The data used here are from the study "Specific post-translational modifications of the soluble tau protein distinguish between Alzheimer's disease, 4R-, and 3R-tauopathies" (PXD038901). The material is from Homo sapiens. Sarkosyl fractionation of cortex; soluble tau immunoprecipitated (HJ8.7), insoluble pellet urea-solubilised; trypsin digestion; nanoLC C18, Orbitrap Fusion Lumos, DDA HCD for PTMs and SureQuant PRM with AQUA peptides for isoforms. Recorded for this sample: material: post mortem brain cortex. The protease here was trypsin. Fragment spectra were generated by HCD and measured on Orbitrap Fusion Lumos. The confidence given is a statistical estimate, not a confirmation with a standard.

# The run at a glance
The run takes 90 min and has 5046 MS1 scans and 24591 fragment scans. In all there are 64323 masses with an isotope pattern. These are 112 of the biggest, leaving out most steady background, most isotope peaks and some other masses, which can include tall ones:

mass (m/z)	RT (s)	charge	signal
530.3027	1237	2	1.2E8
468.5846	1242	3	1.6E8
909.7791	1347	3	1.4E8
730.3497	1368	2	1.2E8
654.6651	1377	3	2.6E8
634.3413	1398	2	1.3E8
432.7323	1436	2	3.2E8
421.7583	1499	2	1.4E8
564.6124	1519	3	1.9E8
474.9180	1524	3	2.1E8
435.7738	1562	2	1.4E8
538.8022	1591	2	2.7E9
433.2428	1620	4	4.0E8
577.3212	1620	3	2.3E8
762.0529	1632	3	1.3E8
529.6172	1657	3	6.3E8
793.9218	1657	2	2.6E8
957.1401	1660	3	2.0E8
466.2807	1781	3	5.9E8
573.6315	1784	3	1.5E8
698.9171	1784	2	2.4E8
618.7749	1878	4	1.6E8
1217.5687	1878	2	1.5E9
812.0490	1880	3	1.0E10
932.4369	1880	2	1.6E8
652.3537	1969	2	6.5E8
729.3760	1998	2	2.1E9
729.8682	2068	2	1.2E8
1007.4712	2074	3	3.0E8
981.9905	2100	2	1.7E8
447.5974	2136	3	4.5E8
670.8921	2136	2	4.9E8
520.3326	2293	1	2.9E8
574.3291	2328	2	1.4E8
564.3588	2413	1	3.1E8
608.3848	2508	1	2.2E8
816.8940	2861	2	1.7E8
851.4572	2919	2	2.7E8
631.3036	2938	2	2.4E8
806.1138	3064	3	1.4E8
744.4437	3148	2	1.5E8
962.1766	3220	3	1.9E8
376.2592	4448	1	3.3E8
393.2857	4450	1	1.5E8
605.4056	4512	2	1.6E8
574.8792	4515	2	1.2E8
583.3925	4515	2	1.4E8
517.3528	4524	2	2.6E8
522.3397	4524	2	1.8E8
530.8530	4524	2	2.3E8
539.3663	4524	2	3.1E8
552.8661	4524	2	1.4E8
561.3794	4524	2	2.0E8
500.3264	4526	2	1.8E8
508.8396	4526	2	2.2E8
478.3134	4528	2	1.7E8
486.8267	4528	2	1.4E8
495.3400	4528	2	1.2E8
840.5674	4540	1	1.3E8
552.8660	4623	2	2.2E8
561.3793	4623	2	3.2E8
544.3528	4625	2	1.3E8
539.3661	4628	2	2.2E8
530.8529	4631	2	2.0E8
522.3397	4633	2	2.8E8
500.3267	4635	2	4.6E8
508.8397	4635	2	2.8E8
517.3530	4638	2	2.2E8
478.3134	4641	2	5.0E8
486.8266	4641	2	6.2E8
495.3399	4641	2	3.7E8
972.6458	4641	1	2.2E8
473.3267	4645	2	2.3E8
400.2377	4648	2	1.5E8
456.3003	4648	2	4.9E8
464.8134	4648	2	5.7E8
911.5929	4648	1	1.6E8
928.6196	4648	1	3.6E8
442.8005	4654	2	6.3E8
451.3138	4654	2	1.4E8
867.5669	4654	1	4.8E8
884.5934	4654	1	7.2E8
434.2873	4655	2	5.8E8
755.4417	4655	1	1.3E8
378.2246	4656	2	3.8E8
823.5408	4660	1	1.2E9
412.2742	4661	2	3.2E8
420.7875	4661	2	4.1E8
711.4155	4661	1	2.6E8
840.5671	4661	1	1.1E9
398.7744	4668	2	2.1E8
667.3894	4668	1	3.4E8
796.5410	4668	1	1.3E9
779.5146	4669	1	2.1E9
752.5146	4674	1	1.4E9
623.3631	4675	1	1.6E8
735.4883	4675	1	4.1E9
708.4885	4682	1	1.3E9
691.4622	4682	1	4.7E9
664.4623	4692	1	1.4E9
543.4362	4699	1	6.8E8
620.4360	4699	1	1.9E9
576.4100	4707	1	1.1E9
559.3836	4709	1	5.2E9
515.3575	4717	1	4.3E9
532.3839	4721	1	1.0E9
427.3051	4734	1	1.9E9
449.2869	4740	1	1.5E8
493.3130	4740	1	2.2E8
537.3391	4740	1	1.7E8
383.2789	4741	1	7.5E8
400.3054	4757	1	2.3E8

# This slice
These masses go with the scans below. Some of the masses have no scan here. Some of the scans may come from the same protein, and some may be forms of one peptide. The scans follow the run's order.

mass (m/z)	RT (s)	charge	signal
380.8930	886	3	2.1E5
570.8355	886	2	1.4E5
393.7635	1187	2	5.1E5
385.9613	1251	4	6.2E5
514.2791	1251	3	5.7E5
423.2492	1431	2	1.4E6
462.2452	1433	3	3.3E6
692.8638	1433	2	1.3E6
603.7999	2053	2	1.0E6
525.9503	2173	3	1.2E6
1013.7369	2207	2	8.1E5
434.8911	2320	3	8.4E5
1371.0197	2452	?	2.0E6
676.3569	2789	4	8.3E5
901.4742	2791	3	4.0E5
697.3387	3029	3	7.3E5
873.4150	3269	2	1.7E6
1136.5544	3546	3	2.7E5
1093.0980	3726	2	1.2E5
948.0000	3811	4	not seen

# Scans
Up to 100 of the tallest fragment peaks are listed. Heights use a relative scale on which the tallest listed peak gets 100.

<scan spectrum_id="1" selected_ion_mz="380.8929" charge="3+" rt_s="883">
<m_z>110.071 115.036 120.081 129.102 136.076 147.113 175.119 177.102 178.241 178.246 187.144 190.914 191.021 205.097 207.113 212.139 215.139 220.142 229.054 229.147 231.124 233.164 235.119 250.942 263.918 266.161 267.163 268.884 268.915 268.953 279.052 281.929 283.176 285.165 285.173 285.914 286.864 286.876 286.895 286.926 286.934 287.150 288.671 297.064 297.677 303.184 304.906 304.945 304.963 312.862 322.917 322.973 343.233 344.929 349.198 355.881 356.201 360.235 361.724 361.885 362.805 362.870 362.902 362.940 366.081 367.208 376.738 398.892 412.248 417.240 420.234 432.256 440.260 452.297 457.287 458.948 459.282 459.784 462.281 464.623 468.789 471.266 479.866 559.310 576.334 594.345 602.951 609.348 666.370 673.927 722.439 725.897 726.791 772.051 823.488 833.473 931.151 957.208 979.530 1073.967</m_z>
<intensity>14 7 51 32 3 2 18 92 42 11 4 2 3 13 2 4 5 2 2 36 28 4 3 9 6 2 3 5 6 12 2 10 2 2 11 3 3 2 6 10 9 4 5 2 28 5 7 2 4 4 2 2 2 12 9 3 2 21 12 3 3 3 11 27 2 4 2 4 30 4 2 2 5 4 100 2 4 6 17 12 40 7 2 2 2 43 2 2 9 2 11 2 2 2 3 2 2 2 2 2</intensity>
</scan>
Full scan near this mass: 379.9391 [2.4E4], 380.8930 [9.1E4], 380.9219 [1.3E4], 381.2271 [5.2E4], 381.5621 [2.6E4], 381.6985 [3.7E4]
Peak identities: H immonium (110.071), F immonium (120.081), y1 (175.119), a2 (177.102), int LT-CO (187.144), b2 (205.097), int LT (215.139), y4 2+ (229.147), int HP (235.119), int KH (266.161), int PGK (283.176), y5 2+ (297.677), y8 3+ (312.862), int LTK (343.233), int TKH-H2O (349.198), y3 (360.235), y6 2+ (361.724), y9 3+ (361.885), int TKH (367.208), y7 2+ (412.248), int KHPG (420.234), y4-NH3 (440.260), y4 (457.287), y8-H2O 2+ (459.784), y8 2+ (468.789), y5 (594.345), b6-H2O (666.370), y6 (722.439), y7 (823.488)
Best hit: GFLTKHPGKR (almost certain, 99%)
Protein: Protein kinase C gamma type (PRKCG, P05129)

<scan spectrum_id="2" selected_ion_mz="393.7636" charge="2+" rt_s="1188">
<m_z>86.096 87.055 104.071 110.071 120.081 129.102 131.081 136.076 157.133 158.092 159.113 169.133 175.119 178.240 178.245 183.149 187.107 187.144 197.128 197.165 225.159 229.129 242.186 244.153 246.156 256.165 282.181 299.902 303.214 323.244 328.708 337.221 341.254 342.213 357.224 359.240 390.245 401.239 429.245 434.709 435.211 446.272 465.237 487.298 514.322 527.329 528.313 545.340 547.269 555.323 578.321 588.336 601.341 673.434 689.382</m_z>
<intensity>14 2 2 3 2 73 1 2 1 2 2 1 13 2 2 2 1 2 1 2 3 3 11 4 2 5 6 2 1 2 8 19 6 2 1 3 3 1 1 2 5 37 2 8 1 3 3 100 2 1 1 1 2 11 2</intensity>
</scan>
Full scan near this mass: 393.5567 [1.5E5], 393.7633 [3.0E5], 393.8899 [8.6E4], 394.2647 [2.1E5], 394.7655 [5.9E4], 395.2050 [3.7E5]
Peak identities: L/I immonium (86.096), y1-NH3 (158.092), int VS-CO (159.113), y1 (175.119), int VS (187.107), b2-NH3 (225.159), y2-NH3 (229.129), b2 (242.186), y2 (246.156), b3-H2O (323.244), y6-NH3 2+ (328.708), y6 2+ (337.221), b3 (341.254), y3-NH3 (342.213), y3 (359.240), y4-NH3 (429.245), y4 (446.272), y5-H2O (527.329), y5-NH3 (528.313), y5 (545.340), y6 (673.434)
Best hit: LKVSLAR (almost certain, 99%)
Protein: RNA-binding protein EWS (EWSR1, Q01844)

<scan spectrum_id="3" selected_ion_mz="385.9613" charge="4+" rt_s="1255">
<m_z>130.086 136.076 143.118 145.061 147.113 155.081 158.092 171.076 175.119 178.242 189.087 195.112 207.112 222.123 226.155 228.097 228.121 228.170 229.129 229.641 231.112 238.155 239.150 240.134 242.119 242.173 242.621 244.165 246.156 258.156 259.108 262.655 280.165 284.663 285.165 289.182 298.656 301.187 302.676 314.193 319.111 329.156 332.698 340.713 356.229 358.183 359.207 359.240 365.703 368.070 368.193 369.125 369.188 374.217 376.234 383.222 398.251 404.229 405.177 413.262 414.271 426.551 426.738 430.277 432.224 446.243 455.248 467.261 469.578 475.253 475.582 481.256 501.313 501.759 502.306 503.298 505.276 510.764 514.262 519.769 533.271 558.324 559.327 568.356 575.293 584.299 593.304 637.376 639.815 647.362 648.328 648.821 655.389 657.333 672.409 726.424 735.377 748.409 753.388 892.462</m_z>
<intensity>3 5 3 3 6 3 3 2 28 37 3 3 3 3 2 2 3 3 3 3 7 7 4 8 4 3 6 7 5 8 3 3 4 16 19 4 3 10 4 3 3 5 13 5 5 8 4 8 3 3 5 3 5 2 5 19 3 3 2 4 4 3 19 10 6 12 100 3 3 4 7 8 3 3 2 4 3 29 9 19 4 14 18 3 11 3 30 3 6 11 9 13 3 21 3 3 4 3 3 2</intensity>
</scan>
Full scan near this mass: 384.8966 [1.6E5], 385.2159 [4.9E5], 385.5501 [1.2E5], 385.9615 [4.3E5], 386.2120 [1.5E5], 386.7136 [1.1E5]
Peak identities: int GS (145.061), y1-NH3 (158.092), int ST-H2O (171.076), y1 (175.119), int ST (189.087), b2 (228.170), y4 2+ (289.182), y2-NH3 (314.193), y5 2+ (332.698), b3 (356.229), y6-H2O 2+ (374.217), y6 2+ (383.222), int KQF (404.229), int QFE (405.177), y3-NH3 (413.262), y7 2+ (426.738), y8-H2O 2+ (446.243), y8 2+ (455.248), y12 3+ (481.256), b4 (503.298), y9-H2O 2+ (510.764), y9 2+ (519.769), int KQFE (533.271), y10-H2O 2+ (584.299), y10 2+ (593.304), y5-NH3 (647.362), y11-H2O 2+ (648.328), y11-NH3 2+ (648.821), y11 2+ (657.333), y6-NH3 (748.409), y8-NH3 (892.462)
Best hit: VKQFEGSTSFVRR (almost certain, 99%)
Protein: Syntaxin-binding protein 6 (STXBP6, Q8NFX7)
Apparently also in the isolation window: GDRGPIGSIGPK, 3+, precursor 385.22. Ions: y1 (147.113), y2 (244.165), y3 (301.187), b3 (329.156), y4 (414.271), y6 (558.324)

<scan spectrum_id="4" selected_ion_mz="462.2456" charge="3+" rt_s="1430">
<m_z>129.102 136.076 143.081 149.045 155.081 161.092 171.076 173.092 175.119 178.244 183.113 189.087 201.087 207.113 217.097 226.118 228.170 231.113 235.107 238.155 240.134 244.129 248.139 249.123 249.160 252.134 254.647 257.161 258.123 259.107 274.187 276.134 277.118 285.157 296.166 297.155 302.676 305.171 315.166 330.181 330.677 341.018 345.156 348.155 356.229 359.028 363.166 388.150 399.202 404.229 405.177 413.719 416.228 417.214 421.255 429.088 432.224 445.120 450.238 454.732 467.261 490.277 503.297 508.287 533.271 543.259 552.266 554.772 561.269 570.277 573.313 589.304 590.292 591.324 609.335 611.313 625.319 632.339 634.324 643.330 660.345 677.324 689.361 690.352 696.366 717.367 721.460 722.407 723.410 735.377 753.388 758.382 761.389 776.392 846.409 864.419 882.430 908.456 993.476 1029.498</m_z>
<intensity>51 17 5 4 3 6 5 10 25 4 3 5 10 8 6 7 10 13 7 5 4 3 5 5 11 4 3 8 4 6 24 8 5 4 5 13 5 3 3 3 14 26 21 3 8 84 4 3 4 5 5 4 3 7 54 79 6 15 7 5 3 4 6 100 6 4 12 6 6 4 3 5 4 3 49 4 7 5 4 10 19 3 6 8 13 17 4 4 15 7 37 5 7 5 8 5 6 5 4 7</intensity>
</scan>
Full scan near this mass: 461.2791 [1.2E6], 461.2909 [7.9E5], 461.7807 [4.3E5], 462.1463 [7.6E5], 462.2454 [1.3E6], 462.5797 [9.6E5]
Relative to scan 3, this peptide measures about 156.10 Da lighter. Recurring here: that scan's b2, b3, b4 and y1. Moved by the same mass, divided by the ion's charge: scan 3's y5 2+ to 254.647 (y4 2+ here), y6 2+ to 305.171 (y5 2+ here).
Peak identities: y1 (175.119), b2 (228.170), y4 2+ (254.647), y2-NH3 (257.161), y2 (274.187), y5-H2O 2+ (296.166), y5 2+ (305.171), b3 (356.229), y3-NH3 (404.229), int QFE (405.177), y3 (421.255), y4-H2O (490.277), b4 (503.297), y4 (508.287), int KQFE (533.271), y10-H2O 2+ (570.277), y5-H2O (591.324), y5 (609.335), b5 (632.339), y11-H2O 2+ (634.324), y11 2+ (643.330), b6 (689.361), y6 (696.366), y7-H2O (735.377), y7 (753.388), b7-H2O (758.382), b7 (776.392), y8-H2O (864.419), y8 (882.430), y9 (1029.498)
Best hit: VKQFEGSTSFVR (almost certain, 99%)
Protein: Syntaxin-binding protein 6 (STXBP6, Q8NFX7)

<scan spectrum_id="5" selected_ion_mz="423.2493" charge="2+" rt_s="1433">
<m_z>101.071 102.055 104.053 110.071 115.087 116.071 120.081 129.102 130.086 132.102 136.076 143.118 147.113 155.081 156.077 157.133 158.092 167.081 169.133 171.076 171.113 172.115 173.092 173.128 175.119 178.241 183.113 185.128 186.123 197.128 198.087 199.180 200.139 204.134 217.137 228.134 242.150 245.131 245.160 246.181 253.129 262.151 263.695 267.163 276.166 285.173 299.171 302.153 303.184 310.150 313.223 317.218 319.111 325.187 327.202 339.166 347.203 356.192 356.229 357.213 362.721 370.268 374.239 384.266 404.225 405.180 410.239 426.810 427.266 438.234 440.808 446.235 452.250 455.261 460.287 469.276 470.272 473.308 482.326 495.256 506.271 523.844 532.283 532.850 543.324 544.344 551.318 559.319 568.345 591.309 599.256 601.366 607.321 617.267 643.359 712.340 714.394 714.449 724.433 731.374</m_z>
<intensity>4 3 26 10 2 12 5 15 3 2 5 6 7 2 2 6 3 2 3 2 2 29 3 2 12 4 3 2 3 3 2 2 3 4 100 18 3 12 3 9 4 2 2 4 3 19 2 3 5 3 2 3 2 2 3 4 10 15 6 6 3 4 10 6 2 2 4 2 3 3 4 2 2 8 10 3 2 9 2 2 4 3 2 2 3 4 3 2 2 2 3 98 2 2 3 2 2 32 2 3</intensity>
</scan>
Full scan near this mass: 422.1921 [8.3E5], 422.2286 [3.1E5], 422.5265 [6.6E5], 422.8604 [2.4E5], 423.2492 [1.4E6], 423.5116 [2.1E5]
Peak identities: Q immonium (101.071), M immonium (104.053), y1-H2O (129.102), y1-NH3 (130.086), int LG-CO (143.118), y1 (147.113), int LG (171.113), int VQ-CO (200.139), a2 (217.137), int VQ (228.134), int LGA (242.150), b2 (245.131), y2 (246.181), int AVQ (299.171), b3 (302.153), int VQV (327.202), int GAVQ (356.192), y3-H2O (356.229), y3-NH3 (357.213), y3 (374.239), y4 (473.308), y5 (544.344), y6 (601.366), y7 (714.449)
Best hit: MLGAVQVK (almost certain, 99%)
Protein: Syntaxin-binding protein 6 (STXBP6, Q8NFX7)

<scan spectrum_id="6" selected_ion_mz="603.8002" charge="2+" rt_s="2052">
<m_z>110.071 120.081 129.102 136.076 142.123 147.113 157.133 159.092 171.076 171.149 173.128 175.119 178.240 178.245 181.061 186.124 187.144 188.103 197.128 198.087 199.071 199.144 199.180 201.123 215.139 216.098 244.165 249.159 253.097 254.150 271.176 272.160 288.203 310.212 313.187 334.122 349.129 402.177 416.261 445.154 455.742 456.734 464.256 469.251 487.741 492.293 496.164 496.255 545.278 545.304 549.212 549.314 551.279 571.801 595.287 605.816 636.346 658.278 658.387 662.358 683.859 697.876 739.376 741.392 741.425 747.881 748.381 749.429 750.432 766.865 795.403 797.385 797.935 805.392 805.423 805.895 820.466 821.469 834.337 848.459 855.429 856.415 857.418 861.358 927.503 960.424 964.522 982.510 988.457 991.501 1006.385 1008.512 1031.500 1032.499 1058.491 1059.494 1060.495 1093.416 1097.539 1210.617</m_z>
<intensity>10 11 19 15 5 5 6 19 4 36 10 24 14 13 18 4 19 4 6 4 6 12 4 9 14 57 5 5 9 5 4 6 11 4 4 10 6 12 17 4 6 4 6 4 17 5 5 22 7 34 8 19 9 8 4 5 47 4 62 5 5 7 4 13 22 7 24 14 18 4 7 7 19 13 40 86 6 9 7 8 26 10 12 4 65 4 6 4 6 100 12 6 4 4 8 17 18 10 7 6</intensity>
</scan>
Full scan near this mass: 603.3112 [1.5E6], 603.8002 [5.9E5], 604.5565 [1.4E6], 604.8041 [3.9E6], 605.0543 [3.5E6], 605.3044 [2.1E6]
Peak identities: W immonium (159.092), y1 (175.119), a2 (188.103), b2-H2O (198.087), b2-NH3 (199.071), b2 (216.098), y2-NH3 (271.176), y2 (288.203), b3 (402.177), y3 (416.261), y7-CH4SO 2+ (464.256), y7-NH3 2+ (487.741), y7 2+ (496.255), y4 (545.304), b4 (549.212), y8-H2O 2+ (551.279), prec-CH4SO 2+ (571.801), prec-NH3 2+ (595.287), y5 (658.387), y6-CH4SO (741.425), y6 (805.423), y7-CH4SO (927.503), y7 (991.501)
Best hit: SQWM(ox)LEQLR (almost certain, 99%)
Protein: Syntaxin-binding protein 6 (STXBP6, Q8NFX7)
Apparently also in the isolation window: VVDEREQMAISGGFIR, 3+, precursor 602.98. Ions: b2 (199.144), y4 (492.293), y5 (549.314), y6 (636.346), y7 (749.429), y8 (820.466), b7 (856.415), b9 (1058.491)

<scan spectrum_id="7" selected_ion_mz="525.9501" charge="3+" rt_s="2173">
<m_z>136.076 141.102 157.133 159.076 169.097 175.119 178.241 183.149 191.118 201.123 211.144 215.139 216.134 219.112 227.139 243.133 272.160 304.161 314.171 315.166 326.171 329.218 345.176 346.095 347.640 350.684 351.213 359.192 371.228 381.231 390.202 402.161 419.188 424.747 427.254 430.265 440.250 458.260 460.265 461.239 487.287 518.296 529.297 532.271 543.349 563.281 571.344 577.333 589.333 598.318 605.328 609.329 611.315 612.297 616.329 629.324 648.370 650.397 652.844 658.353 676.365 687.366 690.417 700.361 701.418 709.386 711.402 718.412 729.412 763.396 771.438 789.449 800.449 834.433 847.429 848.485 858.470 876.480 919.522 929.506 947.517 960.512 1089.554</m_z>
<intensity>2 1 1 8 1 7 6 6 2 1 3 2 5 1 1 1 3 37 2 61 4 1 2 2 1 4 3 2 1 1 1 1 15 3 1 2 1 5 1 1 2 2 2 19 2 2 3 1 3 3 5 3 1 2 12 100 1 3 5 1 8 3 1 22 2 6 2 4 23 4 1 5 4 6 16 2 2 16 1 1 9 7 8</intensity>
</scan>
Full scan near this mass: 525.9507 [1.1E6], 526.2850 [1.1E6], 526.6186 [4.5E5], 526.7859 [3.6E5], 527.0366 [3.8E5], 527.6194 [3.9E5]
Peak identities: int AP-CO (141.102), b2 (159.076), int AP (169.097), y1 (175.119), int PL-CO (183.149), int FA-CO (191.118), int IS (201.123), int PL (211.144), int EI-CO (215.139), int SK (216.134), int FA (219.112), int EI (243.133), b3 (272.160), y2 (304.161), y5 2+ (315.166), int PLD (326.171), int ISK (329.218), int SKE (345.176), y6 2+ (350.684), b4 (359.192), int KEI (371.228), int EIF (390.202), y3-NH3 (402.161), y3 (419.188), int ISKE (458.260), int EIFA (461.239), b5 (487.287), int KEIF (518.296), y4 (532.271), b6-H2O (598.318), y10 2+ (609.329), y5-H2O (611.315), y5-NH3 (612.297), b6 (616.329), y5 (629.324), y11 2+ (652.844), y6 (700.361), a7 (701.418), y12 2+ (709.386), b7-H2O (711.402), b7 (729.412), y7 (847.429), a8 (848.485), b8-H2O (858.470), b8 (876.480), a9 (919.522), b9-H2O (929.506), b9 (947.517), y8 (960.512), y9 (1089.554)
Best hit: SAISKEIFAPLDER (almost certain, 99%)
Protein: Syntaxin-binding protein 6 (STXBP6, Q8NFX7)

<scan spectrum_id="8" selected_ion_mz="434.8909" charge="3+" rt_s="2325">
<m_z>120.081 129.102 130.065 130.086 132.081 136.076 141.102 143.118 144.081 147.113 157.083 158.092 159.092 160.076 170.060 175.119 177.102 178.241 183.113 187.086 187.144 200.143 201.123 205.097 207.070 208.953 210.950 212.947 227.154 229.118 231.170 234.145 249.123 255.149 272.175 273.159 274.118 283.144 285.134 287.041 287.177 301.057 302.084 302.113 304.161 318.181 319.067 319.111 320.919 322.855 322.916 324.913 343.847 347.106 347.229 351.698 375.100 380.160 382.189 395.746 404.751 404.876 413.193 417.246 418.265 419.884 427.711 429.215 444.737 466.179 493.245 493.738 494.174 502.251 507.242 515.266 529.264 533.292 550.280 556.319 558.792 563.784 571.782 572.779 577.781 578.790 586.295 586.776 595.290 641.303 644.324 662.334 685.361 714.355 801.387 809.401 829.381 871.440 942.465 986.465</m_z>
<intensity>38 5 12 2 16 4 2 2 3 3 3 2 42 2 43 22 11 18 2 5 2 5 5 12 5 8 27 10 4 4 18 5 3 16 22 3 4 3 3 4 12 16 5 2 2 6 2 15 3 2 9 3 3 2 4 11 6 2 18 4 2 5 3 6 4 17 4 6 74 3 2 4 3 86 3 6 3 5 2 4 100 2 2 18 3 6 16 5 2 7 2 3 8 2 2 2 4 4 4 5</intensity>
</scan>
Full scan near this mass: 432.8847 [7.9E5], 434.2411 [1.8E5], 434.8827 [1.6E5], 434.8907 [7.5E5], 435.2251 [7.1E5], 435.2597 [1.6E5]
Peak identities: y1-NH3 (158.092), W immonium (159.092), y1 (175.119), int ID-CO (201.123), int ID (229.118), a2 (272.175), int DW-CO (274.118), y4 2+ (287.177), int DW (302.113), y2 (304.161), y5 2+ (351.698), y3 (417.246), prec-NH3 3+ (429.215), y6 2+ (444.737), y7-H2O 2+ (493.245), y7-NH3 2+ (493.738), y7 2+ (502.251), y8-NH3 2+ (550.280), y4-NH3 (556.319), y8 2+ (558.792), y5-NH3 (685.361), y6-NH3 (871.440), y7-NH3 (986.465)
Best hit: WIDWERLER (almost certain, 99%)
Protein: Protein kinase C gamma type (PRKCG, P05129)

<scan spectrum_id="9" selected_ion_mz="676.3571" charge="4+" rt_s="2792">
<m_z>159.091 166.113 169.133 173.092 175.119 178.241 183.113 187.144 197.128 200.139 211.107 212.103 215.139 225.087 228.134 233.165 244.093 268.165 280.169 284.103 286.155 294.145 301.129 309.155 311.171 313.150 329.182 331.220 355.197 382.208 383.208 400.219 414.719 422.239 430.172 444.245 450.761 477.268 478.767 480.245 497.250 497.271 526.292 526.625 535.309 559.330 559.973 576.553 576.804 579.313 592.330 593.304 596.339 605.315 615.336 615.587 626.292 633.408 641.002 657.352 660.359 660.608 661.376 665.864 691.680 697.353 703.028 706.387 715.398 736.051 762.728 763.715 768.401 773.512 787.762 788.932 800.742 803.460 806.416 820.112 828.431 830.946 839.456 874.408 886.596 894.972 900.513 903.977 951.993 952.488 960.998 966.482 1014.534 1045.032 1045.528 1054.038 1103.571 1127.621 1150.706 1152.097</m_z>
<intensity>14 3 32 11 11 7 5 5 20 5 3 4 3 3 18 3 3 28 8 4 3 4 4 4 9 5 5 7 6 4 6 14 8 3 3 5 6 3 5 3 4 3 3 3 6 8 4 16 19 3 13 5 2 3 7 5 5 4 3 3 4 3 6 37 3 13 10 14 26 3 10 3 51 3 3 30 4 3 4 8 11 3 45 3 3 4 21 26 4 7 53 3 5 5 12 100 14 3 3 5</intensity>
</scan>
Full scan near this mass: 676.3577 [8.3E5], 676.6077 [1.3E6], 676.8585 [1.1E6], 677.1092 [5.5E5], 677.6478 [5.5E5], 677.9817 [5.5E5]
Peak identities: W immonium (159.091), y2 2+ (166.113), int PV-CO (169.133), b2 (173.092), y1 (175.119), int TL-CO (187.144), int PV (197.128), int LN-CO (200.139), int NP (212.103), int TL (215.139), int LN (228.134), int NE (244.093), b3-H2O (268.165), y4 2+ (280.169), int VW (286.155), int WN (301.129), int NPV (311.171), int TLN (329.182), y2 (331.220), b4-H2O (382.208), int PVW (383.208), b4 (400.219), y7 2+ (414.719), int WNE (430.172), y11 3+ (444.245), y12 3+ (477.268), y8 2+ (478.767), b5-NH3 (480.245), int NPVW (497.250), b5 (497.271), y13 3+ (526.292), y13 3+ isotope (526.625), y9 2+ (535.309), y4 (559.330), y14 3+ (559.973), b6-NH3 (579.313), y10 2+ (592.330), b6 (596.339), int PVWNE (626.292), y16 3+ (641.002), y11-NH3 2+ (657.352), y11 2+ (665.864), y17 3+ (703.028), y12-H2O 2+ (706.387), y12 2+ (715.398), y18 3+ (736.051), y19 3+ (768.401), y13 2+ (788.932), y20 3+ (806.416), y7 (828.431), y14-NH3 2+ (830.946), y14 2+ (839.456), y15-H2O 2+ (894.972), y15 2+ (903.977), y16-H2O 2+ (951.993), y16-NH3 2+ (952.488), y16 2+ (960.998), y17-H2O 2+ (1045.032), y17-NH3 2+ (1045.528), y17 2+ (1054.038), y18 2+ (1103.571), y19 2+ (1152.097)
Best hit: ATLNPVWNETFVFNLKPGDVERR (almost certain, 99%)
Protein: Protein kinase C gamma type (PRKCG, P05129)

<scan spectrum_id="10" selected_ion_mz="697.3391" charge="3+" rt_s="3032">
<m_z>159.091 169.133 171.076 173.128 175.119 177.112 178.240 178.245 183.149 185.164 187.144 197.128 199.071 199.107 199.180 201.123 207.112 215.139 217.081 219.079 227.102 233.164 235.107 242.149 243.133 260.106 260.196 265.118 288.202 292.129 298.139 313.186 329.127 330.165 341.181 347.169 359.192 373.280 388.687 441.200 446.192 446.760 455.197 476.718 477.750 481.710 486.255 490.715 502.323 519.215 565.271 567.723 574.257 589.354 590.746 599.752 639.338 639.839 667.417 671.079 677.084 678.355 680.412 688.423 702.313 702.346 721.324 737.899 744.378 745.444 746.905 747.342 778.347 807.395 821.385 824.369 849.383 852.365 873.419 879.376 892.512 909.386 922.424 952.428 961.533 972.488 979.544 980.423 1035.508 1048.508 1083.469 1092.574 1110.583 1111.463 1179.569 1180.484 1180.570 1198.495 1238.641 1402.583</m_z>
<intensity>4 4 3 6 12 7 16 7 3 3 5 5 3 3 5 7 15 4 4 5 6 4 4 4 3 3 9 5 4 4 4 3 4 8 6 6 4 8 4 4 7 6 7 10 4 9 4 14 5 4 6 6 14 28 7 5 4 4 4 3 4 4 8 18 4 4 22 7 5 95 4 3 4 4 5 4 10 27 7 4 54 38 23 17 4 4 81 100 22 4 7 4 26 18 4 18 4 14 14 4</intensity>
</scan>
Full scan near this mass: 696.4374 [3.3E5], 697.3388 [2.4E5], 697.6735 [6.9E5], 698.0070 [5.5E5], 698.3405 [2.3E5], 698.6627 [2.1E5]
Peak identities: b2-H2O (171.076), y3 2+ (187.144), int SE-H2O (199.071), int SF-CO (207.112), int EL-CO (215.139), int SE (217.081), int MS (219.079), int SF (235.107), int EL (243.133), int MGA (260.106), y2 (260.196), int SFG (292.129), int SEL (330.165), y3 (373.280), b8-H2O 2+ (446.192), y8 2+ (446.760), b8 2+ (455.197), b9-H2O 2+ (481.710), b9 2+ (490.715), y4 (502.323), b5 (574.257), y5 (589.354), b11-H2O 2+ (590.746), b11 2+ (599.752), y6 (688.423), b6 (721.324), y7 (745.444), a7 (824.369), b7 (852.365), y16 2+ (873.419), y8 (892.512), b8 (909.386), a9 (952.428), y9-H2O (961.533), y9 (979.544), b9 (980.423), a10 (1083.469), y10-H2O (1092.574), y10 (1110.583), b10 (1111.463), b11-H2O (1180.484), b11 (1198.495), y12 (1238.641), b13 (1402.583)
Best hit: TSRNDFMGAMSFGVSELLK (almost certain, 99%)
Protein: Protein kinase C gamma type (PRKCG, P05129)

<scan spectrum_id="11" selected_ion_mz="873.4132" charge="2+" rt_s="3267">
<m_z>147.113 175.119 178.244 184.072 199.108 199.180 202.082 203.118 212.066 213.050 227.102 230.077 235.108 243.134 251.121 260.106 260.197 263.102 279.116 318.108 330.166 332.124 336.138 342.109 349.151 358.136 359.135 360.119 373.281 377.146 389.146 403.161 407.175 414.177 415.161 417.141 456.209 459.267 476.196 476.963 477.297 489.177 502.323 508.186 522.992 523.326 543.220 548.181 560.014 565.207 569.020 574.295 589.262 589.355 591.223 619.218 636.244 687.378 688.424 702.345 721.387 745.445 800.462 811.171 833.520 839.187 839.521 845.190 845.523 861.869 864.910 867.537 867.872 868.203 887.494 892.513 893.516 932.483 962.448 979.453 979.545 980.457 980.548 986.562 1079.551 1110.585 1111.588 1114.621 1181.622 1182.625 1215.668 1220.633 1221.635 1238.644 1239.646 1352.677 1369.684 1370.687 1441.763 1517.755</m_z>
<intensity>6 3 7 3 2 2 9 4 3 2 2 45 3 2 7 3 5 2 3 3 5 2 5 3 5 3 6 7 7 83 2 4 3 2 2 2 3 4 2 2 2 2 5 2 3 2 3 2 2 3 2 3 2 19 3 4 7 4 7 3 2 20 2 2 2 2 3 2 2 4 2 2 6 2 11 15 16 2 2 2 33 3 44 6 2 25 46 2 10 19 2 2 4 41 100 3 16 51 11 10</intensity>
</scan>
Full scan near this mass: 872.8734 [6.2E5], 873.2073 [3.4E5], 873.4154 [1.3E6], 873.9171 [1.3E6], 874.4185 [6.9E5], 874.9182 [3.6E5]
Relative to scan 10, this peptide measures about 344.18 Da lighter. The peaks in common include that scan's y4, y5, y6, y7, y8, y9, y10 and y12. Moved by the same mass: scan 10's b5 to 230.077 (b2 here), b6 to 377.146 (b3 here), b7 to 508.186 (b4 here), b8 to 565.207 (b5 here), b9 to 636.244 (b6 here).
Peak identities: y1 (147.113), a2 (202.082), b2-H2O (212.066), b2-NH3 (213.050), b2 (230.077), int SF (235.108), int EL (243.134), int FM-CO (251.121), int MGA (260.106), y2 (260.197), int DF (263.102), int FM (279.116), int SEL (330.166), int FMG (336.138), a3 (349.151), b3-H2O (359.135), b3-NH3 (360.119), y3 (373.281), b3 (377.146), int FMGA (407.175), y4 (502.323), b4 (508.186), b5-NH3 (548.181), b5 (565.207), y5 (589.355), b6-NH3 (619.218), b6 (636.244), y6 (688.424), y7 (745.445), y8 (892.513), y8 isotope (893.516), y9 (979.545), y10 (1110.585), y11 (1181.622), y12-H2O (1220.633), y12 (1238.644), y13 (1369.684)
Best hit: NDFMGAMSFGVSELLK (almost certain, 99%)
Protein: Protein kinase C gamma type (PRKCG, P05129)

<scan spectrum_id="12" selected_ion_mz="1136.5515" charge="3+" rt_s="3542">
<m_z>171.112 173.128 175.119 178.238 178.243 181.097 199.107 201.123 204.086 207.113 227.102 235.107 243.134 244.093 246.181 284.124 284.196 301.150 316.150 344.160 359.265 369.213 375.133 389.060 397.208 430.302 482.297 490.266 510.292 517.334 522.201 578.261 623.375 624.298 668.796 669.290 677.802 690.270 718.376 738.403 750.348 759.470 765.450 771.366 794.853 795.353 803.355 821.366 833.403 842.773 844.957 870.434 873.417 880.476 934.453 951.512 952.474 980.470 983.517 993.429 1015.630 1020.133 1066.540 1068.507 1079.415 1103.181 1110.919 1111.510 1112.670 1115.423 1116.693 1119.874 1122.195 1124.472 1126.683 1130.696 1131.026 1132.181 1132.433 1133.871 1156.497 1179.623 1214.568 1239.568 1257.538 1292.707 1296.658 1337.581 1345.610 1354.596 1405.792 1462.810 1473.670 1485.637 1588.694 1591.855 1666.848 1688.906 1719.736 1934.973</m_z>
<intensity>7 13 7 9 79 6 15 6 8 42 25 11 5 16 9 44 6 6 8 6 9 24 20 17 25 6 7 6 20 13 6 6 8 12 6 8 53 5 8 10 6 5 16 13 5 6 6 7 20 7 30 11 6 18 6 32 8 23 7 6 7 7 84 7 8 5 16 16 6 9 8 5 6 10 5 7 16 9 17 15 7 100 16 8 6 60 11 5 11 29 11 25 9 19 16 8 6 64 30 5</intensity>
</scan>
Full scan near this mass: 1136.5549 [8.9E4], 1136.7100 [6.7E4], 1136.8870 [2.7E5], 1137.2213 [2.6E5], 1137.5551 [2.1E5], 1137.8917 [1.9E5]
Peak identities: int GL (171.112), int PT-H2O (181.097), int PT (199.107), a2 (207.113), int PE (227.102), b2 (235.107), int QD (244.093), y2 (246.181), int PEG (284.124), int GLL (284.196), y3 (359.265), int MQD (375.133), int PEGL (397.208), y4 (430.302), int PTYK (490.266), int PEGLL (510.292), y5 (517.334), int DFMQ (522.201), b5-H2O (578.261), int PEGLLL (623.375), int PTYKDL (718.376), y7 (765.450), b13 2+ (794.853), b13 2+ isotope (795.353), y16 2+ (844.957), y8 (880.476), y9 (951.512), b8 (952.474), y10 (1066.540), y11 (1179.623), b10 (1214.568), y12 (1292.707), b11 (1345.610), y13 (1405.792), y14 (1462.810), b12 (1473.670), b13 (1588.694), y15 (1591.855), y16 (1688.906), b14 (1719.736), y18 (1934.973)
Best hit: SFPTYKDLDFMQDMPEGLLLDADTFSALVK (almost certain, 99%)
Protein: Phosphatidylinositol 4-phosphate 5-kinase type-1 gamma (PIP5K1C, O60331)

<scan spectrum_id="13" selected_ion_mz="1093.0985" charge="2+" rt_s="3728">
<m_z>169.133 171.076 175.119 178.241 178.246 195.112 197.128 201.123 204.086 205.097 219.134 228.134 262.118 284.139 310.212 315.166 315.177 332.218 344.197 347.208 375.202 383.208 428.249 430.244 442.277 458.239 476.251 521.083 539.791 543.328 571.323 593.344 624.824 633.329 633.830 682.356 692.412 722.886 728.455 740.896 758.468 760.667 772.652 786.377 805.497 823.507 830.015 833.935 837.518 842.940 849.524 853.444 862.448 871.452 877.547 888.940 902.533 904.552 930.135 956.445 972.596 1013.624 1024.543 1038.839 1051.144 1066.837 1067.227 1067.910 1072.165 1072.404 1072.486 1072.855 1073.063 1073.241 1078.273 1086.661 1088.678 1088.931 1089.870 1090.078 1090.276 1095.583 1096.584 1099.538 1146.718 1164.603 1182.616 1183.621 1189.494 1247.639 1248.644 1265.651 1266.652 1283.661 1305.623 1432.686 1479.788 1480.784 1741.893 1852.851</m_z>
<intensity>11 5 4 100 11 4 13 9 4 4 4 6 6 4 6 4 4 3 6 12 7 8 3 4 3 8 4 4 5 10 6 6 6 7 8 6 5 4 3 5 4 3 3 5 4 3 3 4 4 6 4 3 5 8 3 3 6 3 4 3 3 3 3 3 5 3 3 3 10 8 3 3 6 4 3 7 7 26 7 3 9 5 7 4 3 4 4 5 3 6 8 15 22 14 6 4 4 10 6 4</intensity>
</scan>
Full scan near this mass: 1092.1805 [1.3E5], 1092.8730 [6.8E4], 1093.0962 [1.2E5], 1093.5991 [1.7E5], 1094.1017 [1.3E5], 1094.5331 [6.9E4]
Peak identities: a2 (169.133), b2 (197.128), y2-H2O (201.123), y2 (219.134), b3 (310.212), y3 (332.218), b5 (593.344), b6 (692.412), y9 (902.533), b10 (1024.543), b11 (1095.583), b11 isotope (1096.584), b12-H2O (1164.603), b12 (1182.616), b12 isotope (1183.621), b13-H2O (1265.651), b13-H2O isotope (1266.652), b13 (1283.661), b15 (1479.788)
Best hit: VPIPWVSGTSASTPVFGGILSL (almost certain, 99%)
Protein: Tripeptidyl-peptidase 1 (TPP1, O14773)

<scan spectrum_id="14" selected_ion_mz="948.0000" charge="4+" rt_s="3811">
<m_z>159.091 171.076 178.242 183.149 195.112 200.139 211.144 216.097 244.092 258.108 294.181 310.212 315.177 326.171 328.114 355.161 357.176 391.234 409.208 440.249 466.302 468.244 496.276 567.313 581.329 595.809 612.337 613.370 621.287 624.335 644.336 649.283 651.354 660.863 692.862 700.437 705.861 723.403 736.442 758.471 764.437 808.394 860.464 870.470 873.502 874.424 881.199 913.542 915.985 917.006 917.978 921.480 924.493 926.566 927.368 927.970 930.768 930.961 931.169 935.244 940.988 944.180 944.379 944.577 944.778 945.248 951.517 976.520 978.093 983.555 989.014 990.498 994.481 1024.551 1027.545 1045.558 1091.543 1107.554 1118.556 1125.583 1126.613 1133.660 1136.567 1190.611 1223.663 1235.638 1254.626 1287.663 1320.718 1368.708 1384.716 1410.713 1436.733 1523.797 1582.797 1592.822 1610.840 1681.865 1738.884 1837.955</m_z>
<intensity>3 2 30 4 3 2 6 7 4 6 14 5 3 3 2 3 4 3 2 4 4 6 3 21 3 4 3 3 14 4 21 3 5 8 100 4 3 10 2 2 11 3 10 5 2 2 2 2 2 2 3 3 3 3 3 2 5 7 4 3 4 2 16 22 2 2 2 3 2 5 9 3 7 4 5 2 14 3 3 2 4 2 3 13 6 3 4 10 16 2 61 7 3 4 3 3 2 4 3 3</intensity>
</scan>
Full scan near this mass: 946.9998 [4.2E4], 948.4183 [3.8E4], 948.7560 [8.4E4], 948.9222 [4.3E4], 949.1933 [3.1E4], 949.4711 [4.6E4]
Peak identities: W immonium (159.091), int PL-CO (183.149), int PP (195.112), int PL (211.144), int SQ (216.097), int NE (244.092), b3 (258.108), y2 (294.181), int PLV (310.212), int DPL (326.171), int PDD (328.114), b4 (355.161), int INE (357.176), int VPPP (391.234), y3 (409.208), a5 (440.249), int PLVGV (466.302), b5 (468.244), b6 (567.313), y10 2+ (595.809), y11-CH4SO 2+ (612.337), int PLVGVF (613.370), y5 (621.287), b7 (624.335), y11 2+ (644.336), int PPPVM(ox)L (651.354), y12-CH4SO 2+ (660.863), y12 2+ (692.862), b8 (723.403), b9 (870.470), b18-NH3 2+ (915.985), b18 2+ (924.493), b10 (983.555), b19 2+ (989.014), y8 (994.481), b20 2+ (1045.558), y10-CH4SO (1126.613), y10 (1190.611), y11-CH4SO (1223.663), y11 (1287.663), y12-CH4SO (1320.718), y12 (1384.716), b33-H2O 2+ (1738.884)
Best hit: AADPLVGVFLWGVAHSINELSQVPPPVM(ox)LLPDDFK at M+1 (highly likely, 95%)
Protein: Phosphatidylinositol 5-phosphate 4-kinase type-2 gamma (PIP4K2C, Q8TBX8)

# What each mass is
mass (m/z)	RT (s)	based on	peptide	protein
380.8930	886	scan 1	GFLTKHPGKR	PRKCG
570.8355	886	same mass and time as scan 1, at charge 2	GFLTKHPGKR	PRKCG
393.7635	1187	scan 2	LKVSLAR	EWSR1
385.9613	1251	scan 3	VKQFEGSTSFVRR	STXBP6
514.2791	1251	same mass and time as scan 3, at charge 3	VKQFEGSTSFVRR	STXBP6
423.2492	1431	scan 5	MLGAVQVK	STXBP6
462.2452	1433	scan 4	VKQFEGSTSFVR	STXBP6
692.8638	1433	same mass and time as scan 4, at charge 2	VKQFEGSTSFVR	STXBP6
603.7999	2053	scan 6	SQWM(ox)LEQLR	STXBP6
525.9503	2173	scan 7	SAISKEIFAPLDER	STXBP6
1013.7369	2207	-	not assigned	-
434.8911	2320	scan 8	WIDWERLER	PRKCG
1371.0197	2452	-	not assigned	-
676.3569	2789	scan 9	ATLNPVWNETFVFNLKPGDVERR	PRKCG
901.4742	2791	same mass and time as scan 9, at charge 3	ATLNPVWNETFVFNLKPGDVERR	PRKCG
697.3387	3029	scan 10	TSRNDFMGAMSFGVSELLK	PRKCG
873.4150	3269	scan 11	NDFMGAMSFGVSELLK	PRKCG
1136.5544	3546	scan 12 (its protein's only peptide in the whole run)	SFPTYKDLDFMQDMPEGLLLDADTFSALVK	PIP5K1C (rests on one peptide)
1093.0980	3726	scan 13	VPIPWVSGTSASTPVFGGILSL	TPP1
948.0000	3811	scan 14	AADPLVGVFLWGVAHSINELSQVPPPVM(ox)LLPDDFK at M+1	PIP4K2C

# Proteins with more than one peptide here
- Scans 1, 8, 9, 10 and 11: 5 peptides of Protein kinase C gamma type (PRKCG, P05129). These scans cover residues 217-239, 250-268, 588-597 and 616-624 of its 697 residues.
- Scans 3, 4, 5, 6 and 7: 5 peptides of Syntaxin-binding protein 6 (STXBP6, Q8NFX7). These scans cover residues 5-26 and 65-86 of its 210 residues.